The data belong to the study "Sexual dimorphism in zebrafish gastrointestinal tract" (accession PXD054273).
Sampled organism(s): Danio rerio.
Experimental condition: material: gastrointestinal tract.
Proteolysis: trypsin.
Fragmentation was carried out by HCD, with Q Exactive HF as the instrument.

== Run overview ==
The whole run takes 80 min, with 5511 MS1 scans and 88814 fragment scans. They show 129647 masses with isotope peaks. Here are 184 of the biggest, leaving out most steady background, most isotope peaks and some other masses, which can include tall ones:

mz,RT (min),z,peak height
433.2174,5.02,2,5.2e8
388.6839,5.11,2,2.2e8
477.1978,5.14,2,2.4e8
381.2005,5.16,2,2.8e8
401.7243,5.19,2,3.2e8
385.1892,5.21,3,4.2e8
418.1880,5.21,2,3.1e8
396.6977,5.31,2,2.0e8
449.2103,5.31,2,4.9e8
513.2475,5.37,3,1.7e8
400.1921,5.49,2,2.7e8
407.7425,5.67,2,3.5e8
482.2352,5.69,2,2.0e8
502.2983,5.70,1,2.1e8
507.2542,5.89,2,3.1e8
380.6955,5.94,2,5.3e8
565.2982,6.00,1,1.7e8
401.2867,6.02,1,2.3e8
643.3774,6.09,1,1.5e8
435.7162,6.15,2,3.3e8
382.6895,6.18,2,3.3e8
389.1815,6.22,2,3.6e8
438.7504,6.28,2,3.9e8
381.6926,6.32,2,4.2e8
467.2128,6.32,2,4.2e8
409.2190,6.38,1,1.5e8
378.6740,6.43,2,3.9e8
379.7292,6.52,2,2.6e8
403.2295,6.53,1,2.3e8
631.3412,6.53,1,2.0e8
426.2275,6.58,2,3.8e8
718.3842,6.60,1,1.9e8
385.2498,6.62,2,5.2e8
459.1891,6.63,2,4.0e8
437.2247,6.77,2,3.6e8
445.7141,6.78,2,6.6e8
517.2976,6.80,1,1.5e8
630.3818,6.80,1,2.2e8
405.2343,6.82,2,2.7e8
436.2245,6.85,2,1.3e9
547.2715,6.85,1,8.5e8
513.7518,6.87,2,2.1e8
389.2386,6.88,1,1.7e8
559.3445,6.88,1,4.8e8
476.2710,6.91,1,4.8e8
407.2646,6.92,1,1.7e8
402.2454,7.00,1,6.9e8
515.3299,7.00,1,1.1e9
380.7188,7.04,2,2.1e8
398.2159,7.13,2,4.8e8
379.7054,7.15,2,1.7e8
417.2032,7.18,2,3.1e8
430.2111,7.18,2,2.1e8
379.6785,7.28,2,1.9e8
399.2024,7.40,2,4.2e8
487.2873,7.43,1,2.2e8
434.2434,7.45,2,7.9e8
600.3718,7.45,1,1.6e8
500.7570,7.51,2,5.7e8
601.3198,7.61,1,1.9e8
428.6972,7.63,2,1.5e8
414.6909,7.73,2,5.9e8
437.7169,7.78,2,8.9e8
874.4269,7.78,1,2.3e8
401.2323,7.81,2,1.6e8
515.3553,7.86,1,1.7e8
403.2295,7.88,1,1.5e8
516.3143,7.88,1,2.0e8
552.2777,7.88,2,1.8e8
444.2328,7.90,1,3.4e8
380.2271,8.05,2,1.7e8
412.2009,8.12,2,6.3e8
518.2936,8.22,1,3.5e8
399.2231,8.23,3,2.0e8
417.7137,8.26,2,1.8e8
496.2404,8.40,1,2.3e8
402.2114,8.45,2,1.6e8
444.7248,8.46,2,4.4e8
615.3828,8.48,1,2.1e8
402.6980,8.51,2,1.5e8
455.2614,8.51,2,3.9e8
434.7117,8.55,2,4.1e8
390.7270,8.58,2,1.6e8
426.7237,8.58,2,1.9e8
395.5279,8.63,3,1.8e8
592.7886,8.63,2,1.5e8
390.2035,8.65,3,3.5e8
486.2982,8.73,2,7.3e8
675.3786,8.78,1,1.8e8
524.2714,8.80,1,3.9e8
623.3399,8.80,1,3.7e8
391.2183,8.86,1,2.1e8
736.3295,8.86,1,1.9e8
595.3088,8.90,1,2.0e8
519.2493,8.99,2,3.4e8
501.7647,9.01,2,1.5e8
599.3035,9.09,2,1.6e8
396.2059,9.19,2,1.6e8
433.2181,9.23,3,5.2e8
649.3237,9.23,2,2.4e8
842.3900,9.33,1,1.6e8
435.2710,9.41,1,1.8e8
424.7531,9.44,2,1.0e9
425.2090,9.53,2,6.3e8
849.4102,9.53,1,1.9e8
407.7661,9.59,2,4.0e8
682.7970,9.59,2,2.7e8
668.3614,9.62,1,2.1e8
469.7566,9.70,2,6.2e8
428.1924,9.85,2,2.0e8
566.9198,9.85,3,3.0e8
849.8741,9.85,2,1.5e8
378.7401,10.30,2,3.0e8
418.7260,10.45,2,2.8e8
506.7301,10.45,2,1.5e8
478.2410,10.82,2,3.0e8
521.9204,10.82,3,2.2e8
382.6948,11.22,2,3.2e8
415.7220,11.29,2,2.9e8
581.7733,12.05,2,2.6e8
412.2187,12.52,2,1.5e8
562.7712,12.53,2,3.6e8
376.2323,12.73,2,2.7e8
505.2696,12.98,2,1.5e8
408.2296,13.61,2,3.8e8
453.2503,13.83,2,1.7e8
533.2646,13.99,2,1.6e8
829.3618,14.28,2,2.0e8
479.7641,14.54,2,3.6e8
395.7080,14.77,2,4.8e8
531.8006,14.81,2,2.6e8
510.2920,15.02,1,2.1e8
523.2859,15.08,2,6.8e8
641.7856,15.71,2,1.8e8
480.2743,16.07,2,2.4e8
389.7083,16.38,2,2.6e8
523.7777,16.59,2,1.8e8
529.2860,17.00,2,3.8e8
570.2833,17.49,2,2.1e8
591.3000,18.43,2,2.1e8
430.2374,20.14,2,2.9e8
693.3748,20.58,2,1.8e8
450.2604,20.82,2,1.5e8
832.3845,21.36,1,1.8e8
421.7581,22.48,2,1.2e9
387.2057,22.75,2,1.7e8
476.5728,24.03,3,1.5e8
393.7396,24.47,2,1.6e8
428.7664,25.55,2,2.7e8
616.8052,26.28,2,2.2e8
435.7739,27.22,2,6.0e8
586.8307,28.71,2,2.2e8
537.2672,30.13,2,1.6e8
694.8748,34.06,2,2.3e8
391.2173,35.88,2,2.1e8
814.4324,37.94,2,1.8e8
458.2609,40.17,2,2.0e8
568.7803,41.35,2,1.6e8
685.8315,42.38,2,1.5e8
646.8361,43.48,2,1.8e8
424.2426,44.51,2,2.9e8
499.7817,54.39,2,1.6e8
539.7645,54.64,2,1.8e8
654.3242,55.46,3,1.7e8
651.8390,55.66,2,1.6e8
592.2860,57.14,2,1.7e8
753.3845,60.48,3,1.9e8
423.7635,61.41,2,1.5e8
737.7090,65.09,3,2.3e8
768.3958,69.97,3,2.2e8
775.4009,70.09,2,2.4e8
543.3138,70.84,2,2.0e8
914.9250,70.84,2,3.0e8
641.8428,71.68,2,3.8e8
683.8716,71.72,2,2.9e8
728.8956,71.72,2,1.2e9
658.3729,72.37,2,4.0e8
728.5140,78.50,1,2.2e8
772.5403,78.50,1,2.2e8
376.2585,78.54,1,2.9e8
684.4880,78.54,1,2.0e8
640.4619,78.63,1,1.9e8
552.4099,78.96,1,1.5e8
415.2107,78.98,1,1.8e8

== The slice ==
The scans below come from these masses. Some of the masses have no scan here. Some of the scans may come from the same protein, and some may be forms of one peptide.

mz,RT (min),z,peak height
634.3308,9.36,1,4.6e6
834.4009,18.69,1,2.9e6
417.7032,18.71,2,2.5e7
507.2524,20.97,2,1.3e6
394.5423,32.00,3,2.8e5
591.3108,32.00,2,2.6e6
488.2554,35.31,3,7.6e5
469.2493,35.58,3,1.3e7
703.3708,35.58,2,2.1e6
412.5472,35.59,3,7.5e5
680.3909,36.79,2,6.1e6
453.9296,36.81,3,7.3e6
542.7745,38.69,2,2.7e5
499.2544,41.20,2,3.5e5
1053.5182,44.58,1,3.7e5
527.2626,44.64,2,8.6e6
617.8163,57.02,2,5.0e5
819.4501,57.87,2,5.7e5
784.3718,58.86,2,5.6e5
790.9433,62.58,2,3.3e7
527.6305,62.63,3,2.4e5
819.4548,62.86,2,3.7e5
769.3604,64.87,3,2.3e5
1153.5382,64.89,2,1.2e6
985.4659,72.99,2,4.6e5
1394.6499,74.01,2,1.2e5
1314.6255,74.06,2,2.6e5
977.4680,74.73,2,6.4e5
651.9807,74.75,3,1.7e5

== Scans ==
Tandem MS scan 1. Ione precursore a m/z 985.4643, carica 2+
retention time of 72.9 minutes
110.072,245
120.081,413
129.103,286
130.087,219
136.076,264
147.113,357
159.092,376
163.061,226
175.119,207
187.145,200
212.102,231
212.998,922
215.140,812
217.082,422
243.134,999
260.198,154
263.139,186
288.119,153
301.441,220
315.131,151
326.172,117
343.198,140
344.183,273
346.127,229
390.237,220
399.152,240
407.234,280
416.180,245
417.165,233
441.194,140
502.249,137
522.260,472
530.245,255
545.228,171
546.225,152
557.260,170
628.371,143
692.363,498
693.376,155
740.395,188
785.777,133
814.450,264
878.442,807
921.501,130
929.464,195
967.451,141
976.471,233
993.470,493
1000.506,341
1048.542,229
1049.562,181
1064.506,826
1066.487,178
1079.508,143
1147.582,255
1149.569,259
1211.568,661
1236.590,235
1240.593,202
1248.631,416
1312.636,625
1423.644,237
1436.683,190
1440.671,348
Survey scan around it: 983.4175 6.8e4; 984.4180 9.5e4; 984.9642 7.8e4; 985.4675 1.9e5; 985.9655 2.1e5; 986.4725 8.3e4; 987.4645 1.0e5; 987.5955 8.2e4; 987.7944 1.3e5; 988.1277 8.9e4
Interpreted peaks: y1 at 147.113; y2 at 260.198; y3 at 407.234; y4 at 522.260; y6 at 692.363; y7 at 878.442; y8 at 993.470; y9 at 1064.506; y10 at 1211.568; y11 at 1312.636; y12 at 1440.671; b2 at 243.134; b3 at 344.183; b5 at 530.245; y1-H2O at 129.103; y1-NH3 at 130.087; y7-CH4SO at 814.450; y9-CH4SO at 1000.506; y10-CH4SO at 1147.582; y11-CH4SO at 1248.631; y12-NH3 at 1423.644; b3-H2O at 326.172; b4-H2O at 441.194; a2 at 215.140; a5 at 502.249; p-H2O^2 at 976.471; internal-TD at 217.082; internal-TDA at 288.119; internal-DAQ at 315.131; internal-ETD at 346.127; internal-TDAQ at 416.180; internal-ETDA at 417.165; F immonium at 120.081; W immonium at 159.092
Putative peptide: IETDAQTFADWGIDM[+15.9949]LK
Estimated confidence: 99%
Alternatives: none

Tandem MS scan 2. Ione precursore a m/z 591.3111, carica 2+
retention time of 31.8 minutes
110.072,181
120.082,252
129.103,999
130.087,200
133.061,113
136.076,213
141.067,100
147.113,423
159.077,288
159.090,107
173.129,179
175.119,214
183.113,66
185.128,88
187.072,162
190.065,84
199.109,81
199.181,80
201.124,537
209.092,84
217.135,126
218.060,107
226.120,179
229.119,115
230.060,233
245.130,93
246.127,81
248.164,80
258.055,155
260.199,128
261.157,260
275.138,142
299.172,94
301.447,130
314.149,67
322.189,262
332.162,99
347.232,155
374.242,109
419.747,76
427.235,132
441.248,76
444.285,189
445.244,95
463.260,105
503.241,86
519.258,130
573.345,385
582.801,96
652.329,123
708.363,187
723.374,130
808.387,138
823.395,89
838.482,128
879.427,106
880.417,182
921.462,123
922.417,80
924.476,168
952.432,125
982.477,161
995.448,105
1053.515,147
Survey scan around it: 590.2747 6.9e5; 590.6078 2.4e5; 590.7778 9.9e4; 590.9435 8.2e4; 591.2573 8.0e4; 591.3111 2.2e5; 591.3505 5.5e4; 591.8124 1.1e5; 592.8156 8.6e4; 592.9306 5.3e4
Interpreted peaks: y1 at 147.113; y2 at 261.157; y3 at 374.242; y5 at 723.374; y7 at 982.477; y8 at 1053.515; b6 at 808.387; b7 at 921.462; y1-H2O at 129.103; y1-NH3 at 130.087; b2-NH3 at 183.113; p-NH3^2 at 582.801; Y immonium at 136.076; W immonium at 159.090
Putative peptide: KAC[+57.0215]VYWLNK
Estimated confidence: 99%
Alternatives: none

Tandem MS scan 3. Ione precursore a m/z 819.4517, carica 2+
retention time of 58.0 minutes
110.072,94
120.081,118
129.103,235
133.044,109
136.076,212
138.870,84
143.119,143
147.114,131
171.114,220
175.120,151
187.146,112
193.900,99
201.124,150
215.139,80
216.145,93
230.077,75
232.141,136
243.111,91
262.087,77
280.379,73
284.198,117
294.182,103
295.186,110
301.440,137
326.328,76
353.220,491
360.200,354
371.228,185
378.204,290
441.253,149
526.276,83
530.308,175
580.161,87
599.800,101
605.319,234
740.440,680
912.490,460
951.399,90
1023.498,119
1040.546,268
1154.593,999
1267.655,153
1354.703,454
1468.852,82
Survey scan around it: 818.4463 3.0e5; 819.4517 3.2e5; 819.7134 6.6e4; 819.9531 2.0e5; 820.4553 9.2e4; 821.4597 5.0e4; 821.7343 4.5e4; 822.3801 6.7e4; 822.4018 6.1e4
Interpreted peaks: y1 at 175.120; y2 at 232.141; y3 at 360.200; y5 at 530.308; y7 at 740.440; y8 at 912.490; y9 at 1040.546; y10 at 1154.593; y11 at 1267.655; y12 at 1354.703; b2 at 171.114; b3 at 284.198; b4 at 371.228; b4-H2O at 353.220; a2 at 143.119; internal-IS at 201.124; internal-NQ at 243.111
Putative peptide: AVISINQD[+57.0215]PLGIQGR
Estimated confidence: 90%
Alternatives: none

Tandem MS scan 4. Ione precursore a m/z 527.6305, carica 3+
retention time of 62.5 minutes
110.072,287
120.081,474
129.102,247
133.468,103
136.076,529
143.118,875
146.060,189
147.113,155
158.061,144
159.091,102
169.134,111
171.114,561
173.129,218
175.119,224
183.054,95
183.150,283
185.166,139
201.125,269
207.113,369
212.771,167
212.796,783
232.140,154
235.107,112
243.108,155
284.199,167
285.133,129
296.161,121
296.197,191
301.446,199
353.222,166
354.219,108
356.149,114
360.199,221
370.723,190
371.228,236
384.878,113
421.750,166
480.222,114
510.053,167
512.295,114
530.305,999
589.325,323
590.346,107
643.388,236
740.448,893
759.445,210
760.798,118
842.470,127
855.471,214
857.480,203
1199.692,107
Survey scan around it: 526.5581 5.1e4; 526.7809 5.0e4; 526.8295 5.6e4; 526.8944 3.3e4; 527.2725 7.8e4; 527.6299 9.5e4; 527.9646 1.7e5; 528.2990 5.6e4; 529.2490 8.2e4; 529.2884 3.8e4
Against scan 3, the neutral mass is about 57.02 Da lighter. The peaks in common include that scan's b2, b3, b4, y1, y2, y3, y5 and y7. Shifted by that mass: that scan's y8 to 855.471.
Interpreted peaks: y1 at 175.119; y2 at 232.140; y3 at 360.199; y5 at 530.305; y6 at 643.388; y7 at 740.448; y7^2 at 370.723; y8 at 855.471; b2 at 171.114; b3 at 284.199; b4 at 371.228; b4-H2O at 353.222; a2 at 143.118; internal-IS-CO at 173.129; internal-IS at 201.125; internal-NQ at 243.108
Putative peptide: AVISINQDPLGIQGR
Estimated confidence: 99%
Alternatives: none

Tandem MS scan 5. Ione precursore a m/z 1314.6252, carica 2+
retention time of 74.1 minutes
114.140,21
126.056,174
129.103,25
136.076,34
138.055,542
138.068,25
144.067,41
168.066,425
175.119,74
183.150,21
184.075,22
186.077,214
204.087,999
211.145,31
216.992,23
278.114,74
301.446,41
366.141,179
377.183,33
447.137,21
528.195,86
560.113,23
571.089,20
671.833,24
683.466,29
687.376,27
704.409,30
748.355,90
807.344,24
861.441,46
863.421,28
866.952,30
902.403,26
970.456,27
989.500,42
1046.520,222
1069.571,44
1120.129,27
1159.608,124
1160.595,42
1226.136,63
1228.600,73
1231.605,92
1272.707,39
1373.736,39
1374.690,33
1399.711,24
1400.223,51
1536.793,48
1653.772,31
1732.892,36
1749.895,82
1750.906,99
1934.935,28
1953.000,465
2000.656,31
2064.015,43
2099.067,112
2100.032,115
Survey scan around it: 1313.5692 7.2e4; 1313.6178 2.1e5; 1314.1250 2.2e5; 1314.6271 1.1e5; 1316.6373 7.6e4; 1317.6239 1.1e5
Interpreted peaks: y1 at 175.119; y5 at 748.355; y6 at 861.441; y7 at 989.500; y8 at 1046.520; y9 at 1159.608; y10 at 1272.707; y11 at 1373.736; y11^2 at 687.376; y12 at 1536.793; b3 at 377.183; HexNAc fragment at 138.055; HexNAc fragment at 144.067; HexNAc-2H2O at 168.066; HexNAc-H2O at 186.077; HexNAc at 204.087; HexHexNAc at 366.141; Hex2HexNAc at 528.195; Y0 at 1749.895; Y1 at 1953.000; Y1+Fuc at 2099.067; internal-NY at 278.114; Y immonium at 136.076; Y0 13C at 1750.906
Putative peptide: VN[+876.3223]YTLLGQIC[+57.0215]NLWR as its M+2 isotope
Estimated confidence: 90%
Alternatives: none

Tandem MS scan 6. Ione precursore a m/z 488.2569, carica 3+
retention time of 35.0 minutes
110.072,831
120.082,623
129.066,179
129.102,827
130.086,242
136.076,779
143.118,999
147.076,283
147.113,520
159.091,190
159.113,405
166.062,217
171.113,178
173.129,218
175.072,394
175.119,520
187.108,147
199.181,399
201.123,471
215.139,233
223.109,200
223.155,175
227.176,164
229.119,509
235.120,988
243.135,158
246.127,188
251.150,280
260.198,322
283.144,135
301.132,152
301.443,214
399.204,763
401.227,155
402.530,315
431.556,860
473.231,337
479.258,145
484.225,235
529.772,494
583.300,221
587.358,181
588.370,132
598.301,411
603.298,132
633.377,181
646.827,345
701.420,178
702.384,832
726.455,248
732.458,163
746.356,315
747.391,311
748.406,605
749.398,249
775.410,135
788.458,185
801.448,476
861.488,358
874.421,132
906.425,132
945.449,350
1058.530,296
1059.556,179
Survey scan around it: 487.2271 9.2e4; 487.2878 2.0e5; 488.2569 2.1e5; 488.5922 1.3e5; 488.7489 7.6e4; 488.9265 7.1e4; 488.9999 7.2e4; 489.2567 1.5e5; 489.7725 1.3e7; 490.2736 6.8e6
Interpreted peaks: y1 at 175.119; y3 at 484.225; y4 at 583.300; y5 at 746.356; y6 at 874.421; y7 at 945.449; y7^2 at 473.231; y8 at 1058.530; y8^2 at 529.772; y9^2 at 598.301; y9^3 at 399.204; y10^2 at 646.827; y10^3 at 431.556; b2 at 171.113; y4-H2O^2 at 283.144; a2 at 143.118; H immonium at 110.072; Y immonium at 136.076
Putative peptide: GIPHLAQYVH[+57.0215]DR
Estimated confidence: 50%
Alternatives: GIPHLAQYVHD[+57.0215]R (20%)

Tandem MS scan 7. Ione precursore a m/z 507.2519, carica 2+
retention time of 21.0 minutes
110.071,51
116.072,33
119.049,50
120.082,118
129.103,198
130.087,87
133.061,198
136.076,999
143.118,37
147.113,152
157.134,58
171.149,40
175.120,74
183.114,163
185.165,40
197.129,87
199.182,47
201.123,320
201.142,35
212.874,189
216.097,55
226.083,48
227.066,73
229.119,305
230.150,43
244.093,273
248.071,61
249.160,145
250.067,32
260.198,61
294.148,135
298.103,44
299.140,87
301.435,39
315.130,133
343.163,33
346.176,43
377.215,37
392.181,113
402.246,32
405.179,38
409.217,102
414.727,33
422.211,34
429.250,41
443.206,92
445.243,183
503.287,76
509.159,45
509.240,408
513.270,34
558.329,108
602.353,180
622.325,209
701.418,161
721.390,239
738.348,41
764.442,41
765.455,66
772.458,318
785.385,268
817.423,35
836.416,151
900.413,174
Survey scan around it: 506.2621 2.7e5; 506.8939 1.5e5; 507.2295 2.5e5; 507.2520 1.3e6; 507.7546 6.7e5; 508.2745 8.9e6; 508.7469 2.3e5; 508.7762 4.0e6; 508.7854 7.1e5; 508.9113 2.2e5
Interpreted peaks: y1 at 147.113; y2 at 294.148; y3 at 422.211; y4 at 509.240; y5 at 622.325; y6 at 785.385; y7 at 900.413; b2 at 229.119; b3 at 392.181; y1-H2O at 129.103; y1-NH3 at 130.087; y2-CH4SO at 230.150; y3-NH3 at 405.179; y4-CH4SO at 445.243; y5-CH4SO at 558.329; y6-CH4SO at 721.390; y7-CH4SO at 836.416; a2 at 201.123; internal-SQ at 216.097; Y immonium at 136.076
Putative peptide: LDYLSQM[+15.9949]K
Estimated confidence: 99%
Alternatives: none

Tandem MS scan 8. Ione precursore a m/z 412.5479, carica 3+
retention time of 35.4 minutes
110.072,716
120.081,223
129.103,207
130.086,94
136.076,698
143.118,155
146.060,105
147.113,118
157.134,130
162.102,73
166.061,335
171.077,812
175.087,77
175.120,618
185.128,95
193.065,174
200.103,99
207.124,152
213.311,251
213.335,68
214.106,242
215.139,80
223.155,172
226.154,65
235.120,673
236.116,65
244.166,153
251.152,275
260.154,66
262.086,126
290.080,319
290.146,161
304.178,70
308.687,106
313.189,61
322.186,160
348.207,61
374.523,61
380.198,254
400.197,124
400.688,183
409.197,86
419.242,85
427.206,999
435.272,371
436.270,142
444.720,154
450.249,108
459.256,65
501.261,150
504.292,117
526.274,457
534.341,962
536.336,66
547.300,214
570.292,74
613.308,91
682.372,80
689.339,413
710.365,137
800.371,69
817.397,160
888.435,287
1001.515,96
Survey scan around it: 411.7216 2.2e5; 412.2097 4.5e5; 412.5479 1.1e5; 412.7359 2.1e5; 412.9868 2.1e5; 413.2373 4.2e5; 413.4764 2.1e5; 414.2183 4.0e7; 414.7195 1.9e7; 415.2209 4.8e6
Interpreted peaks: y1 at 175.120; y2 at 290.146; y3 at 427.206; y3^2 at 214.106; y4 at 526.274; y5 at 689.339; y6 at 817.397; y7 at 888.435; y7^2 at 444.720; y8 at 1001.515; y8^2 at 501.261; y9^3 at 380.198; b2 at 235.120; b3 at 348.207; b4 at 419.242; b5 at 547.300; b6 at 710.365; y3-H2O at 409.197; y6-NH3 at 800.371; y6-H2O^2 at 400.197; y6-NH3^2 at 400.688; a2 at 207.124; a6 at 682.372; internal-LA-CO at 157.134; internal-LA at 185.128; internal-AQ at 200.103; internal-HL-CO at 223.155; internal-HL at 251.152; internal-LAQ at 313.189; internal-HLA at 322.186; internal-HLAQ at 450.249; H immonium at 110.072; Y immonium at 136.076
Putative peptide: PHLAQYVHDR
Estimated confidence: 99%
Alternatives: none

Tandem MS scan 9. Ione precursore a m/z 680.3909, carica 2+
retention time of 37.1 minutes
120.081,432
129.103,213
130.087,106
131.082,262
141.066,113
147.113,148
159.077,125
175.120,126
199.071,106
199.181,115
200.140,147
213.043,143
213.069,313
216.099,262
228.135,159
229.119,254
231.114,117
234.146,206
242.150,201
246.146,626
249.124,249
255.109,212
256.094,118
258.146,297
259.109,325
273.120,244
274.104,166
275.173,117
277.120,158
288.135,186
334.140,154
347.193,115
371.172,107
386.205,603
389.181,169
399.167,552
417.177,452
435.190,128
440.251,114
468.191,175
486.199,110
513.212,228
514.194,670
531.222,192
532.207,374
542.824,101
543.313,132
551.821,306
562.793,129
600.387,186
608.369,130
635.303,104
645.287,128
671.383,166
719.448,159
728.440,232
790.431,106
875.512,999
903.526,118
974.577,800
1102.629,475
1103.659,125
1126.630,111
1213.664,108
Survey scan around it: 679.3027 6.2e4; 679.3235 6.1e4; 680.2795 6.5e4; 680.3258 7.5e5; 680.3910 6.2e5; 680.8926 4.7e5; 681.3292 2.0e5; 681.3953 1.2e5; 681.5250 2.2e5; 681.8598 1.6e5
Interpreted peaks: y1 at 147.113; y2 at 234.146; y5 at 600.387; y6 at 728.440; y7 at 875.512; y8 at 974.577; y9 at 1102.629; y9^2 at 551.821; y10^2 at 608.369; b3 at 258.146; b4 at 386.205; b10 at 1126.630; b11 at 1213.664; y1-H2O at 129.103; y1-NH3 at 130.087; y9-H2O^2 at 542.824; y9-NH3^2 at 543.313; p-H2O^2 at 671.383; F immonium at 120.081
Putative peptide: SGIQVFQRPLSK
Estimated confidence: 99%
Alternatives: none

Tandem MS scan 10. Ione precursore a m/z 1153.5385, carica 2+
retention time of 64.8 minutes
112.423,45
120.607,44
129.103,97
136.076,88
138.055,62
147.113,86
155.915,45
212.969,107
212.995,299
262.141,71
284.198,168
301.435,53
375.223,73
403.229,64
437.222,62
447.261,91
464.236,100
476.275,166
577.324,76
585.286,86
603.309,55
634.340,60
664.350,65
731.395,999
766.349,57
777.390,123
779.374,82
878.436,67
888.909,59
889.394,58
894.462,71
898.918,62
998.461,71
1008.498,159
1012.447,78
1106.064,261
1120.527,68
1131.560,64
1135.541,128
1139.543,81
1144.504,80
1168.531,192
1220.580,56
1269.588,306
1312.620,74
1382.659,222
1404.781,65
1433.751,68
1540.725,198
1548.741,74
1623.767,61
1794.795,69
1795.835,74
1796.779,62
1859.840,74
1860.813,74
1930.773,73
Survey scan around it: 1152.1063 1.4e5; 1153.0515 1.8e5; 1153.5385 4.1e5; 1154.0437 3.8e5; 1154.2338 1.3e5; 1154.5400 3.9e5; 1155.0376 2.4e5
Interpreted peaks: y1 at 147.113; y2 at 262.141; y3 at 375.223; y4 at 476.275; y5 at 577.324; y6 at 634.340; y7 at 731.395; y8 at 894.462; y10 at 1008.498; y11 at 1168.531; y12 at 1269.588; y13 at 1382.659; y15 at 1540.725; y18 at 1859.840; b3 at 284.198; b4 at 447.261; b7 at 766.349; y1-H2O at 129.103; y16-CH4SO at 1623.767; y18-CH4SO at 1795.835; b11-H2O at 1120.527; internal-PGTTLD at 585.286; Y immonium at 136.076
Putative peptide: LGIYGDM[+15.9949]GTLTC[+57.0215]GGYPGTTLDK
Estimated confidence: 99%
Alternatives: none

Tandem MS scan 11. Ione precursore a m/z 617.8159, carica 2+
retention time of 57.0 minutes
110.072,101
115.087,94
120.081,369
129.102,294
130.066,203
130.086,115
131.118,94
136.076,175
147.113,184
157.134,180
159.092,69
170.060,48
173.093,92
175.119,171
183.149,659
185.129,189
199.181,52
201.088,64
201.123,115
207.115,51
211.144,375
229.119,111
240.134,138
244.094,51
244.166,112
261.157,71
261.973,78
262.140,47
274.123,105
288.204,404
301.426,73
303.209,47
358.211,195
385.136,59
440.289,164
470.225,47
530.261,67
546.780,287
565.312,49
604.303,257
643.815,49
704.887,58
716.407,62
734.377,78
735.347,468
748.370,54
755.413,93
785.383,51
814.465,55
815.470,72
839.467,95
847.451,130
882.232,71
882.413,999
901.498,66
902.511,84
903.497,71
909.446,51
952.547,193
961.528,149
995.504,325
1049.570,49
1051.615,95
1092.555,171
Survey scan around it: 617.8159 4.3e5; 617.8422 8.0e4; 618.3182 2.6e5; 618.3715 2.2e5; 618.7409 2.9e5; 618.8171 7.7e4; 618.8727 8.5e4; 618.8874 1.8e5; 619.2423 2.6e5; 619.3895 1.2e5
Interpreted peaks: y1 at 175.119; y2 at 288.204; y5 at 604.303; y6 at 735.347; y7 at 882.413; y8 at 995.504; y9 at 1092.555; y9^2 at 546.780; b3 at 240.134; a2 at 115.087; internal-PLF at 358.211; F immonium at 120.081
Putative peptide: AAPLFMSNDLR
Estimated confidence: 99%
Alternatives: none

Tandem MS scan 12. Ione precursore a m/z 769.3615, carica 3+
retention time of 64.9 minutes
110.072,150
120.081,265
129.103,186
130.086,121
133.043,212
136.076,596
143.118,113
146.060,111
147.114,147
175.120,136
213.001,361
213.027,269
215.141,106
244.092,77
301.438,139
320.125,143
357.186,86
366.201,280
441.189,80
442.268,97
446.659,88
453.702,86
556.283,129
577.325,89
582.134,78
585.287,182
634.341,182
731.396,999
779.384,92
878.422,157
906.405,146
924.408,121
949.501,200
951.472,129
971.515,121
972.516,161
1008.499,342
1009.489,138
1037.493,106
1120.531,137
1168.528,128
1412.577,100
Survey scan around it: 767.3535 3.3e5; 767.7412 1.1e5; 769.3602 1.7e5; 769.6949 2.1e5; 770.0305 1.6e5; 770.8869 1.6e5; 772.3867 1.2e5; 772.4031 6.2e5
Same neutral mass as scan 10, in a different charge state and at about the same time. Recurring here: that scan's y1, y5, y6, y7, y10 and y11.
Interpreted peaks: y1 at 147.114; y5 at 577.325; y6 at 634.341; y7 at 731.396; y7^2 at 366.201; y9 at 951.472; y10 at 1008.499; y11 at 1168.528; b9 at 924.408; b10 at 1037.493; y1-H2O at 129.103; y1-NH3 at 130.086; b9-H2O at 906.405; b11-H2O at 1120.531; a2 at 143.118; internal-TL at 215.141; internal-PGTTLD at 585.287; C(cam) immonium at 133.043; Y immonium at 136.076
Putative peptide: LGIYGDM[+15.9949]GTLTC[+57.0215]GGYPGTTLDK
Estimated confidence: 90%
Alternatives: none

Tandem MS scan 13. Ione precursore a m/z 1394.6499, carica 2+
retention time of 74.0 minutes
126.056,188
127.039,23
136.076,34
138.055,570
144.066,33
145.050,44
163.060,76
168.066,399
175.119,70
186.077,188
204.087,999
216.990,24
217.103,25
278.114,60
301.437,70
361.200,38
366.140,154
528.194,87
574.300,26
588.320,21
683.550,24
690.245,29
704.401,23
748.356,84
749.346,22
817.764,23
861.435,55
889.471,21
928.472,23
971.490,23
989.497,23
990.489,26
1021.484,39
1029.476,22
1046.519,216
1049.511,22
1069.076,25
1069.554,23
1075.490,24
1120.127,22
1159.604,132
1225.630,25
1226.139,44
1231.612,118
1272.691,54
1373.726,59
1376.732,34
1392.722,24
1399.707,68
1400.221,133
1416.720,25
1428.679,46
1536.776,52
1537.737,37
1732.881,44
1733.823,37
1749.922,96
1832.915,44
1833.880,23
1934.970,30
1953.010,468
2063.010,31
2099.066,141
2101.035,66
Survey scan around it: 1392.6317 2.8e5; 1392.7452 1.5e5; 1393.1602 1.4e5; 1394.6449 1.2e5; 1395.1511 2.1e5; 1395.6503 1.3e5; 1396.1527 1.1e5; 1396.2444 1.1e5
Interpreted peaks: y1 at 175.119; y2 at 361.200; y4 at 588.320; y5 at 748.356; y6 at 861.435; y7 at 989.497; y8 at 1046.519; y9 at 1159.604; y10 at 1272.691; y11 at 1373.726; y12 at 1536.776; b6 at 704.401; b8 at 889.471; y8-NH3 at 1029.476; HexNAc fragment at 138.055; HexNAc fragment at 144.066; HexNAc-2H2O at 168.066; HexNAc-H2O at 186.077; HexNAc at 204.087; HexHexNAc at 366.140; Hex2HexNAc at 528.194; Y0 at 1749.922; Y1 at 1953.010; Y1+Fuc at 2099.066; internal-NY at 278.114; Y immonium at 136.076
Putative peptide: VN[+1038.3751]YTLLGQIC[+57.0215]NLWR
Estimated confidence: 90%
Alternatives: none

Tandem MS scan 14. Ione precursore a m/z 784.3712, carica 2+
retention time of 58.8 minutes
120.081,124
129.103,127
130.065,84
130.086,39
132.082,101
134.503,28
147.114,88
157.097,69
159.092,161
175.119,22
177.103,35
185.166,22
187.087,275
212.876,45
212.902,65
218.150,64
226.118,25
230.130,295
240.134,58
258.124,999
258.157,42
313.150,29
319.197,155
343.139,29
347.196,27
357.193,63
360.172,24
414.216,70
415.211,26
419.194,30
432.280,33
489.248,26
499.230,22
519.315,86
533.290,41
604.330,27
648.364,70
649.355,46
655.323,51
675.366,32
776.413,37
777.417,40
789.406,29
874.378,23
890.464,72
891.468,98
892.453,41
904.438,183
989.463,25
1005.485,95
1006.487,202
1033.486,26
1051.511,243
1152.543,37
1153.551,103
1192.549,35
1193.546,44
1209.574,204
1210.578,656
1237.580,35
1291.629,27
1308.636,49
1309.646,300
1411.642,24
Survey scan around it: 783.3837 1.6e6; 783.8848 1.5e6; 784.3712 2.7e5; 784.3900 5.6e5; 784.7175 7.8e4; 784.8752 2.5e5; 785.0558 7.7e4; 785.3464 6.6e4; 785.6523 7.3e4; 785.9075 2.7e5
Interpreted peaks: y1 at 147.114; y3 at 347.196; y5 at 533.290; y6 at 604.330; y7 at 675.366; y8 at 789.406; y9 at 904.438; y10 at 1051.511; y11 at 1237.580; y13 at 1411.642; b2 at 157.097; y1-NH3 at 130.086; y10-H2O at 1033.486; b3-H2O at 226.118; b4-H2O at 313.150; b5-H2O at 499.230; a2 at 129.103; F immonium at 120.081; W immonium at 159.092
Putative peptide: GVSSWFN[+0.9840]NAASVAEK
Estimated confidence: 90%
Alternatives: GVSSWFNN[+0.9840]AASVAEK (5%)

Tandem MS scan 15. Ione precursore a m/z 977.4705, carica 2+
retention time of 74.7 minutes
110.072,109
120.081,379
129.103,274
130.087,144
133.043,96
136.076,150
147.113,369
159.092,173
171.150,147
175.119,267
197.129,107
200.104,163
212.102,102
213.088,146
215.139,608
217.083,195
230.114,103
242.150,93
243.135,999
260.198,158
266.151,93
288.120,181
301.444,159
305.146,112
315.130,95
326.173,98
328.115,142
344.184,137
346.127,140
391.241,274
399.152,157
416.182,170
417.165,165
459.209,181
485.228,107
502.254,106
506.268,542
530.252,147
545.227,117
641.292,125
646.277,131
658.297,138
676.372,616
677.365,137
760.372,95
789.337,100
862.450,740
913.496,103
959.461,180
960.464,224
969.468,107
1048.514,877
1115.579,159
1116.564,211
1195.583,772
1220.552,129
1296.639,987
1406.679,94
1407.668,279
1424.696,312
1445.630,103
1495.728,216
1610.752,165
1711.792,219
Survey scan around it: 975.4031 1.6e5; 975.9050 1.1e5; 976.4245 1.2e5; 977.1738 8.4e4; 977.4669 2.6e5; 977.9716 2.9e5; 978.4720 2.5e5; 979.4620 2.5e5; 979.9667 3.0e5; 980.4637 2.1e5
Relative to scan 1, this peptide measures about 15.99 Da lighter. Shared peaks include that scan's b2, b3, b5, y1 and y2. Moved by the same mass: that scan's y3 to 391.241, y4 to 506.268, y6 to 676.372, y7 to 862.450, y9 to 1048.514.
Interpreted peaks: y1 at 147.113; y2 at 260.198; y3 at 391.241; y4 at 506.268; y6 at 676.372; y7 at 862.450; y9 at 1048.514; y10 at 1195.583; y11 at 1296.639; y12 at 1424.696; y13 at 1495.728; y14 at 1610.752; y15 at 1711.792; b2 at 243.135; b3 at 344.184; b4 at 459.209; b5 at 530.252; b6 at 658.297; y1-H2O at 129.103; y1-NH3 at 130.087; y8-NH3 at 960.464; y12-H2O at 1406.679; y12-NH3 at 1407.668; b3-H2O at 326.173; b9-H2O at 959.461; a2 at 215.139; a5 at 502.254; internal-AQ at 200.104; internal-QT-H2O at 212.102; internal-TD at 217.083; internal-QT at 230.114; internal-TDA at 288.120; internal-DAQ at 315.130; internal-ETD-H2O at 328.115; internal-ETD at 346.127; internal-TDAQ at 416.182; internal-ETDA at 417.165; F immonium at 120.081; W immonium at 159.092
Putative peptide: IETDAQTFADWGIDMLK
Estimated confidence: 99%
Alternatives: none

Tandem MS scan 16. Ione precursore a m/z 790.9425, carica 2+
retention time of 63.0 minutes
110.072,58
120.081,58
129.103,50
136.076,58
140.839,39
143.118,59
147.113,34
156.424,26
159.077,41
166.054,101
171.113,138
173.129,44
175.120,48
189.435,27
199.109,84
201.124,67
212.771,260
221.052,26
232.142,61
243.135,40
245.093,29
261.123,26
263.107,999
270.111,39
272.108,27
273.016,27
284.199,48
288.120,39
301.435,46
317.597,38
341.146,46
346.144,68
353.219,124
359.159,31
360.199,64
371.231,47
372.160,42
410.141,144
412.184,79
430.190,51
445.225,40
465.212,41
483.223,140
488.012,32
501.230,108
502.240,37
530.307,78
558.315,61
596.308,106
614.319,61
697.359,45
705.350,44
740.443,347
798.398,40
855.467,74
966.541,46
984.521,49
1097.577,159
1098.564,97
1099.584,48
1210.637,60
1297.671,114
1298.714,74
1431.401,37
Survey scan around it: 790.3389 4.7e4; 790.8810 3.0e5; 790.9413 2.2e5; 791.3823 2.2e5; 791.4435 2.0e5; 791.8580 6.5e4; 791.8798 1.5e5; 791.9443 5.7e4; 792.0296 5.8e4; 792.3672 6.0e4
Same neutral mass as scan 4, in a different charge state and at about the same time. Recurring here: scan 4's b3, b4, y1, y2, y3, y5, y7 and y8.
Interpreted peaks: y1 at 175.120; y2 at 232.142; y3 at 360.199; y5 at 530.307; y7 at 740.443; y8 at 855.467; y10 at 1097.577; y12 at 1297.671; b2 at 171.113; b3 at 284.199; b4 at 371.231; b4-H2O at 353.219; a2 at 143.118; internal-QDP at 341.146
Putative peptide: AVISINQDPLGIQGR
Estimated confidence: 99%
Alternatives: none

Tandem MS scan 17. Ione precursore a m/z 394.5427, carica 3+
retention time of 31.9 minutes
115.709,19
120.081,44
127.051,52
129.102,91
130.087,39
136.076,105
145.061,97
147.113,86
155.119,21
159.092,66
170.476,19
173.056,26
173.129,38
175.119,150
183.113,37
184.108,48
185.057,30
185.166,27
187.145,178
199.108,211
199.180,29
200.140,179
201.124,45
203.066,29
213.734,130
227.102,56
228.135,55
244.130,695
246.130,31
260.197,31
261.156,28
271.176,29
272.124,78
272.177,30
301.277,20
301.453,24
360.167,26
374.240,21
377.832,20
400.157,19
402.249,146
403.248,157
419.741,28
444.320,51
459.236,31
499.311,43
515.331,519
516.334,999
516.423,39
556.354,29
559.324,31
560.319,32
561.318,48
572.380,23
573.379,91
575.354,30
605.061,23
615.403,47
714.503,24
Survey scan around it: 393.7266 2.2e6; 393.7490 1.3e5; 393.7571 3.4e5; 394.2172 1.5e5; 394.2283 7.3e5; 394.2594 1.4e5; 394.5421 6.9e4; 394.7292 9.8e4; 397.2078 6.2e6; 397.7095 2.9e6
The same neutral mass as scan 2, at another charge and at about the same time. Shared peaks include scan 2's y1, y2 and y3.
Interpreted peaks: y1 at 147.113; y2 at 261.156; y3 at 374.240; y4 at 560.319; b2 at 200.140; b3 at 360.167; b4 at 459.236; y1-H2O at 129.102; y1-NH3 at 130.087; y2-NH3 at 244.130; b2-NH3 at 183.113; Y immonium at 136.076; W immonium at 159.092
Putative peptide: KAC[+57.0215]VYWLNK
Estimated confidence: 99%
Alternatives: none

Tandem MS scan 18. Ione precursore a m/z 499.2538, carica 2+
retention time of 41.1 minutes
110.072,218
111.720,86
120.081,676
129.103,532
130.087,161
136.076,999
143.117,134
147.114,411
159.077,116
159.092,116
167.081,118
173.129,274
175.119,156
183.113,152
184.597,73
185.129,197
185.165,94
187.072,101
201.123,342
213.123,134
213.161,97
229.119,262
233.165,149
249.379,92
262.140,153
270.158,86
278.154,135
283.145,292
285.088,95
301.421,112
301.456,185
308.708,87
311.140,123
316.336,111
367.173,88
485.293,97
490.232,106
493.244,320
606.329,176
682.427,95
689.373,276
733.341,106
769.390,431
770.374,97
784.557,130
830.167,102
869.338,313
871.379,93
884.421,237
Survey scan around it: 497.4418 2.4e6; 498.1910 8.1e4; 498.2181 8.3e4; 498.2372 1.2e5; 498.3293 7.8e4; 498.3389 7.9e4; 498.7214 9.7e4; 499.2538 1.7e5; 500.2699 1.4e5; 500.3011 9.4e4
Compared with scan 7, this peptide measures about 16.00 Da lighter. Shared peaks include scan 7's b2 and y1. Shifted by that mass: scan 7's y2 to 278.154, y4 to 493.244, y5 to 606.329, y6 to 769.390, y7 to 884.421.
Interpreted peaks: y1 at 147.114; y2 at 278.154; y4 at 493.244; y5 at 606.329; y6 at 769.390; y7 at 884.421; b2 at 229.119; y1-H2O at 129.103; y1-NH3 at 130.087; a2 at 201.123; Y immonium at 136.076
Putative peptide: LDYLSQMK
Estimated confidence: 99%
Alternatives: none

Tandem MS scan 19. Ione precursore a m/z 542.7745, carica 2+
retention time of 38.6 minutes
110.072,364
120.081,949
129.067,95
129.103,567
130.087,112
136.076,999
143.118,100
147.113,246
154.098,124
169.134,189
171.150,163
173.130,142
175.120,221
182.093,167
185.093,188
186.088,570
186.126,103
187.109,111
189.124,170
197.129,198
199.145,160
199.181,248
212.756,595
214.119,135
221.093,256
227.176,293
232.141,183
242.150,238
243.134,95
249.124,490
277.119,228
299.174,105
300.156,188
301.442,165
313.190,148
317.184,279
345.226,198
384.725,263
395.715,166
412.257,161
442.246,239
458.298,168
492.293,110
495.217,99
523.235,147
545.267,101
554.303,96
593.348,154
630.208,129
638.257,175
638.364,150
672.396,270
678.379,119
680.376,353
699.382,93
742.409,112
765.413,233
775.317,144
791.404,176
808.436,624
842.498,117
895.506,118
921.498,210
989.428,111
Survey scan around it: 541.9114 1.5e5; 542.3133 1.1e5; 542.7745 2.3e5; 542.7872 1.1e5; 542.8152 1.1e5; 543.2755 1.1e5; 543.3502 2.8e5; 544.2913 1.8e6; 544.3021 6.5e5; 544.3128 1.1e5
Interpreted peaks: y1 at 175.120; y2 at 232.141; y3 at 345.226; y4 at 492.293; y5 at 593.348; y6 at 680.376; y7 at 808.436; b2 at 277.119; y7-NH3 at 791.404; y7-H2O^2 at 395.715; a2 at 249.124; F immonium at 120.081
Putative peptide: FEQSTFLGR
Estimated confidence: 99%
Alternatives: none

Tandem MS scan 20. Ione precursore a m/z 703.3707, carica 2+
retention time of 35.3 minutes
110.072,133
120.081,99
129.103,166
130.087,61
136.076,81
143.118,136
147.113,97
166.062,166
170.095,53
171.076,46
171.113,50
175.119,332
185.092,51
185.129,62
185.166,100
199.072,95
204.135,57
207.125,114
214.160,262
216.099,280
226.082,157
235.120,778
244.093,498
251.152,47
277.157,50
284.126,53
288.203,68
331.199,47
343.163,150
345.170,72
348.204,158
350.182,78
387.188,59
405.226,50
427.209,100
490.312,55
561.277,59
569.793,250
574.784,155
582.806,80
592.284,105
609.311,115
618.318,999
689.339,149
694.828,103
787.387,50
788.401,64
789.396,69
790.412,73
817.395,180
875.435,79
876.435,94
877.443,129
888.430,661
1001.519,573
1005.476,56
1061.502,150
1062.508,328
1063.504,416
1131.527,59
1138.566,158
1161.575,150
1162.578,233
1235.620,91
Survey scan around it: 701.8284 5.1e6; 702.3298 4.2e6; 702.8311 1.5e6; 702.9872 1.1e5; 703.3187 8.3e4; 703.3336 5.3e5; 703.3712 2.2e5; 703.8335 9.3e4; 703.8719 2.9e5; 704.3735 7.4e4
Relative to scan 8, this peptide measures about 170.10 Da heavier. The two peak together, so the shorter may have broken off the longer in the ion source. Shared peaks include scan 8's y1, y3, y5, y6, y7 and y8. Moved by the same mass: scan 8's b2 to 405.226 (b4 here).
Interpreted peaks: y1 at 175.119; y3 at 427.209; y5 at 689.339; y6 at 817.395; y7 at 888.430; y8 at 1001.519; y9 at 1138.566; y9^2 at 569.793; y10 at 1235.620; y10^2 at 618.318; b2 at 171.113; b4 at 405.226; y9-NH3^2 at 561.277; y10-H2O^2 at 609.311; a2 at 143.118; internal-IPH at 348.204; H immonium at 110.072; Y immonium at 136.076
Putative peptide: GIPHLAQYVHDR
Estimated confidence: 99%
Alternatives: none

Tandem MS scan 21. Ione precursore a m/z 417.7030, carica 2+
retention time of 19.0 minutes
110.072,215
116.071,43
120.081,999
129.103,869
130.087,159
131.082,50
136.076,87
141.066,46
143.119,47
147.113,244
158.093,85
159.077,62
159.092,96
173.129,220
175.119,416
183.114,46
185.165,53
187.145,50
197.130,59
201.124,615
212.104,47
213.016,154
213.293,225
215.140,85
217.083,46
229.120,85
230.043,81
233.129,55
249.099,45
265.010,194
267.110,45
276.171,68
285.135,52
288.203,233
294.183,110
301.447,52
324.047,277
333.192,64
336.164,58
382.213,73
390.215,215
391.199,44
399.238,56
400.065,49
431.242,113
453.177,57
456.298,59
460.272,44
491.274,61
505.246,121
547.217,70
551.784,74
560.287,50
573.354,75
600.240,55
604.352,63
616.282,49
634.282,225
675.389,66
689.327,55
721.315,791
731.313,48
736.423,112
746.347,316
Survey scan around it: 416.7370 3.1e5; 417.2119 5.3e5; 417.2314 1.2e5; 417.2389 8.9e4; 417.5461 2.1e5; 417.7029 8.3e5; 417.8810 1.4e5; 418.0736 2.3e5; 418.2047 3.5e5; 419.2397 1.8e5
Interpreted peaks: y1 at 147.113; y2 at 333.192; y3 at 390.215; y4 at 505.246; y5 at 634.282; y6 at 721.315; b2 at 201.124; y1-H2O at 129.103; y1-NH3 at 130.087; y5-H2O at 616.282; b2-H2O at 183.114; a2 at 173.129; W immonium at 159.092
Putative peptide: LSEDGWK
Estimated confidence: 99%
Alternatives: none

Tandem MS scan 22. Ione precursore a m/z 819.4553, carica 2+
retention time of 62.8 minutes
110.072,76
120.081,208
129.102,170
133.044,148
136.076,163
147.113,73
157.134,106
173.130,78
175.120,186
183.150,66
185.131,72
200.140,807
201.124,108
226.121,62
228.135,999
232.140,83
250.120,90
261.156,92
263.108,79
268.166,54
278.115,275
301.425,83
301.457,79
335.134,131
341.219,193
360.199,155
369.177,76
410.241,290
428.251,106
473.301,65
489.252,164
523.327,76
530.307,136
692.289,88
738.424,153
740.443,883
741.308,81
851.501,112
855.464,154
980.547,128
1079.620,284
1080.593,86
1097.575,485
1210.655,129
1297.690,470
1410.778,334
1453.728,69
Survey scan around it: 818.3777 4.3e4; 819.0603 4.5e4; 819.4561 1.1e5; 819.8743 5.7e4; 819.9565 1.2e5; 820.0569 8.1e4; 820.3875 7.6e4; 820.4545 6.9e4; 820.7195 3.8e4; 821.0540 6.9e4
The same precursor as scan 3, but 5 min later. A modification may sit on another residue here, which would move the fragments between the two sites. Shared peaks include that scan's y1, y2, y3, y5 and y7.
Interpreted peaks: y1 at 175.120; y2 at 232.140; y3 at 360.199; y5 at 530.307; y7 at 740.443; y8 at 855.464; y10 at 1097.575; y11 at 1210.655; y12 at 1297.690; y13 at 1410.778; b2 at 228.135; b3 at 341.219; b4 at 428.251; b4-H2O at 410.241; b5-H2O at 523.327; a2 at 200.140; internal-IS-CO at 173.130; internal-IS at 201.124; internal-PLG at 268.166
Putative peptide: [+57.0215]-AVISINQDPLGIQGR
Estimated confidence: 70%
Alternatives: none

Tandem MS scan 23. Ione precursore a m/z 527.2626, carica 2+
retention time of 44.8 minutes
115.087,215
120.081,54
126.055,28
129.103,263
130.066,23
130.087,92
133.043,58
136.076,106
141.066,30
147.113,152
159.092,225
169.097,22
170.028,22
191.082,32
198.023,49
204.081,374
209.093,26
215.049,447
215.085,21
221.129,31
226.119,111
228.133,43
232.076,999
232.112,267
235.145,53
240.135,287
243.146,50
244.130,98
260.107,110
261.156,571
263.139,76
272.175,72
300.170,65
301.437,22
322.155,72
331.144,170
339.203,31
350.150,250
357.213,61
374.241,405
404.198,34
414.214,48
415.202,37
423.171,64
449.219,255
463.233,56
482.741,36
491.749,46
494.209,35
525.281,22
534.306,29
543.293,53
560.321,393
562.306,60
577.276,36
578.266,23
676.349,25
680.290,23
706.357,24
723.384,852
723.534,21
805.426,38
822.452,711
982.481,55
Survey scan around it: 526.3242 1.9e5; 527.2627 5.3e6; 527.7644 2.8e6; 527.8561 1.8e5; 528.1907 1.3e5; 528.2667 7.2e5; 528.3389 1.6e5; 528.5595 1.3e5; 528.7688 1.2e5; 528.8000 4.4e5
Compared with scan 17, this peptide measures about 128.10 Da lighter. The peaks in common include scan 17's y1, y2, y3 and y4. Moved by the same mass: that scan's b3 to 232.076 (b2 here), b4 to 331.144 (b3 here).
Interpreted peaks: y1 at 147.113; y2 at 261.156; y3 at 374.241; y4 at 560.321; y5 at 723.384; y6 at 822.452; y7 at 982.481; y7^2 at 491.749; b2 at 232.076; b3 at 331.144; b4 at 494.209; b5 at 680.290; y1-H2O at 129.103; y1-NH3 at 130.087; y2-H2O at 243.146; y2-NH3 at 244.130; y3-NH3 at 357.213; y4-NH3 at 543.293; y5-NH3 at 706.357; y6-NH3 at 805.426; a2 at 204.081; internal-LN at 228.133; internal-C[+57.0215]V-CO at 232.112; internal-VY-CO at 235.145; internal-C[+57.0215]V at 260.107; internal-VY at 263.139; internal-WL-CO at 272.175; internal-WL at 300.170; internal-YW-CO at 322.155; internal-YW at 350.150; internal-WLN at 414.214; internal-C[+57.0215]VY at 423.171; internal-VYW at 449.219; internal-YWL at 463.233; internal-VYWL at 562.306; internal-YWLN at 577.276; C(cam) immonium at 133.043; Y immonium at 136.076; W immonium at 159.092
Putative peptide: AC[+57.0215]VYWLNK
Estimated confidence: 99%
Alternatives: none

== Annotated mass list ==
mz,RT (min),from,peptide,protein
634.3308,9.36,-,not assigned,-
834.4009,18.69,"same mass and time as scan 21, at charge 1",LSEDGWK,naga
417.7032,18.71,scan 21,LSEDGWK,naga
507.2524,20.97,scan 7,LDYLSQM[+15.9949]K,slc3a2a
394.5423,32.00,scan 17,KAC[+57.0215]VYWLNK,slc3a2a
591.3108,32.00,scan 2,KAC[+57.0215]VYWLNK,slc3a2a
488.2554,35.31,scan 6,GIPHLAQYVH[+57.0215]DR (uncertain),"naga, if the peptide is right"
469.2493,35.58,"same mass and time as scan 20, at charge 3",GIPHLAQYVHDR,naga
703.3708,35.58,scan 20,GIPHLAQYVHDR,naga
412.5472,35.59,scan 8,PHLAQYVHDR,naga
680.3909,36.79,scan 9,SGIQVFQRPLSK,naga
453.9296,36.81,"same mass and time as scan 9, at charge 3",SGIQVFQRPLSK,naga
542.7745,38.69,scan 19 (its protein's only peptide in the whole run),FEQSTFLGR,sfxn5b (rests on one peptide)
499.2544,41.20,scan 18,LDYLSQMK,slc3a2a
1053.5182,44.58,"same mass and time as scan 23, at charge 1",AC[+57.0215]VYWLNK,slc3a2a
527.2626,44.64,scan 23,AC[+57.0215]VYWLNK,slc3a2a
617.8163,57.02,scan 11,AAPLFMSNDLR,naga
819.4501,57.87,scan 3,AVISINQD[+57.0215]PLGIQGR,naga
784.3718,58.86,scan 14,GVSSWFN[+0.9840]NAASVAEK (site uncertain),slc3a2a
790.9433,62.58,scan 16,AVISINQDPLGIQGR,naga
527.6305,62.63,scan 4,AVISINQDPLGIQGR,naga
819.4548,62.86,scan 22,[+57.0215]-AVISINQDPLGIQGR (uncertain),"naga, if the peptide is right"
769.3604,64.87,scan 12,LGIYGDM[+15.9949]GTLTC[+57.0215]GGYPGTTLDK,naga
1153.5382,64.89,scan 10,LGIYGDM[+15.9949]GTLTC[+57.0215]GGYPGTTLDK,naga
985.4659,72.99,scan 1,IETDAQTFADWGIDM[+15.9949]LK,naga
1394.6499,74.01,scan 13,VN[+1038.3751]YTLLGQIC[+57.0215]NLWR,naga
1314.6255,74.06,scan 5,VN[+876.3223]YTLLGQIC[+57.0215]NLWR as its M+2 isotope,naga
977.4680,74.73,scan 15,IETDAQTFADWGIDMLK,naga
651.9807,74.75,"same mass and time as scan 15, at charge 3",IETDAQTFADWGIDMLK,naga

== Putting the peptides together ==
- Scans 1, 3, 4, 5, 8, 9, 10, 11, 12, 13, 15, 16, 20 and 21: 9 peptides of Alpha-galactosidase (naga, A0A0R4IJL2). These scans cover residues 62-68, 102-113, 117-155, 201-214, 278-288, 302-316 and 323-334 of its 437 residues. Scans 6 and 22 may belong here too.
- Scans 2, 7, 14, 17, 18 and 23: 4 peptides of Solute carrier family 3 member 2a (slc3a2a, F1QSI9). These scans cover residues 132-139, 198-212 and 215-223 of its 485 residues.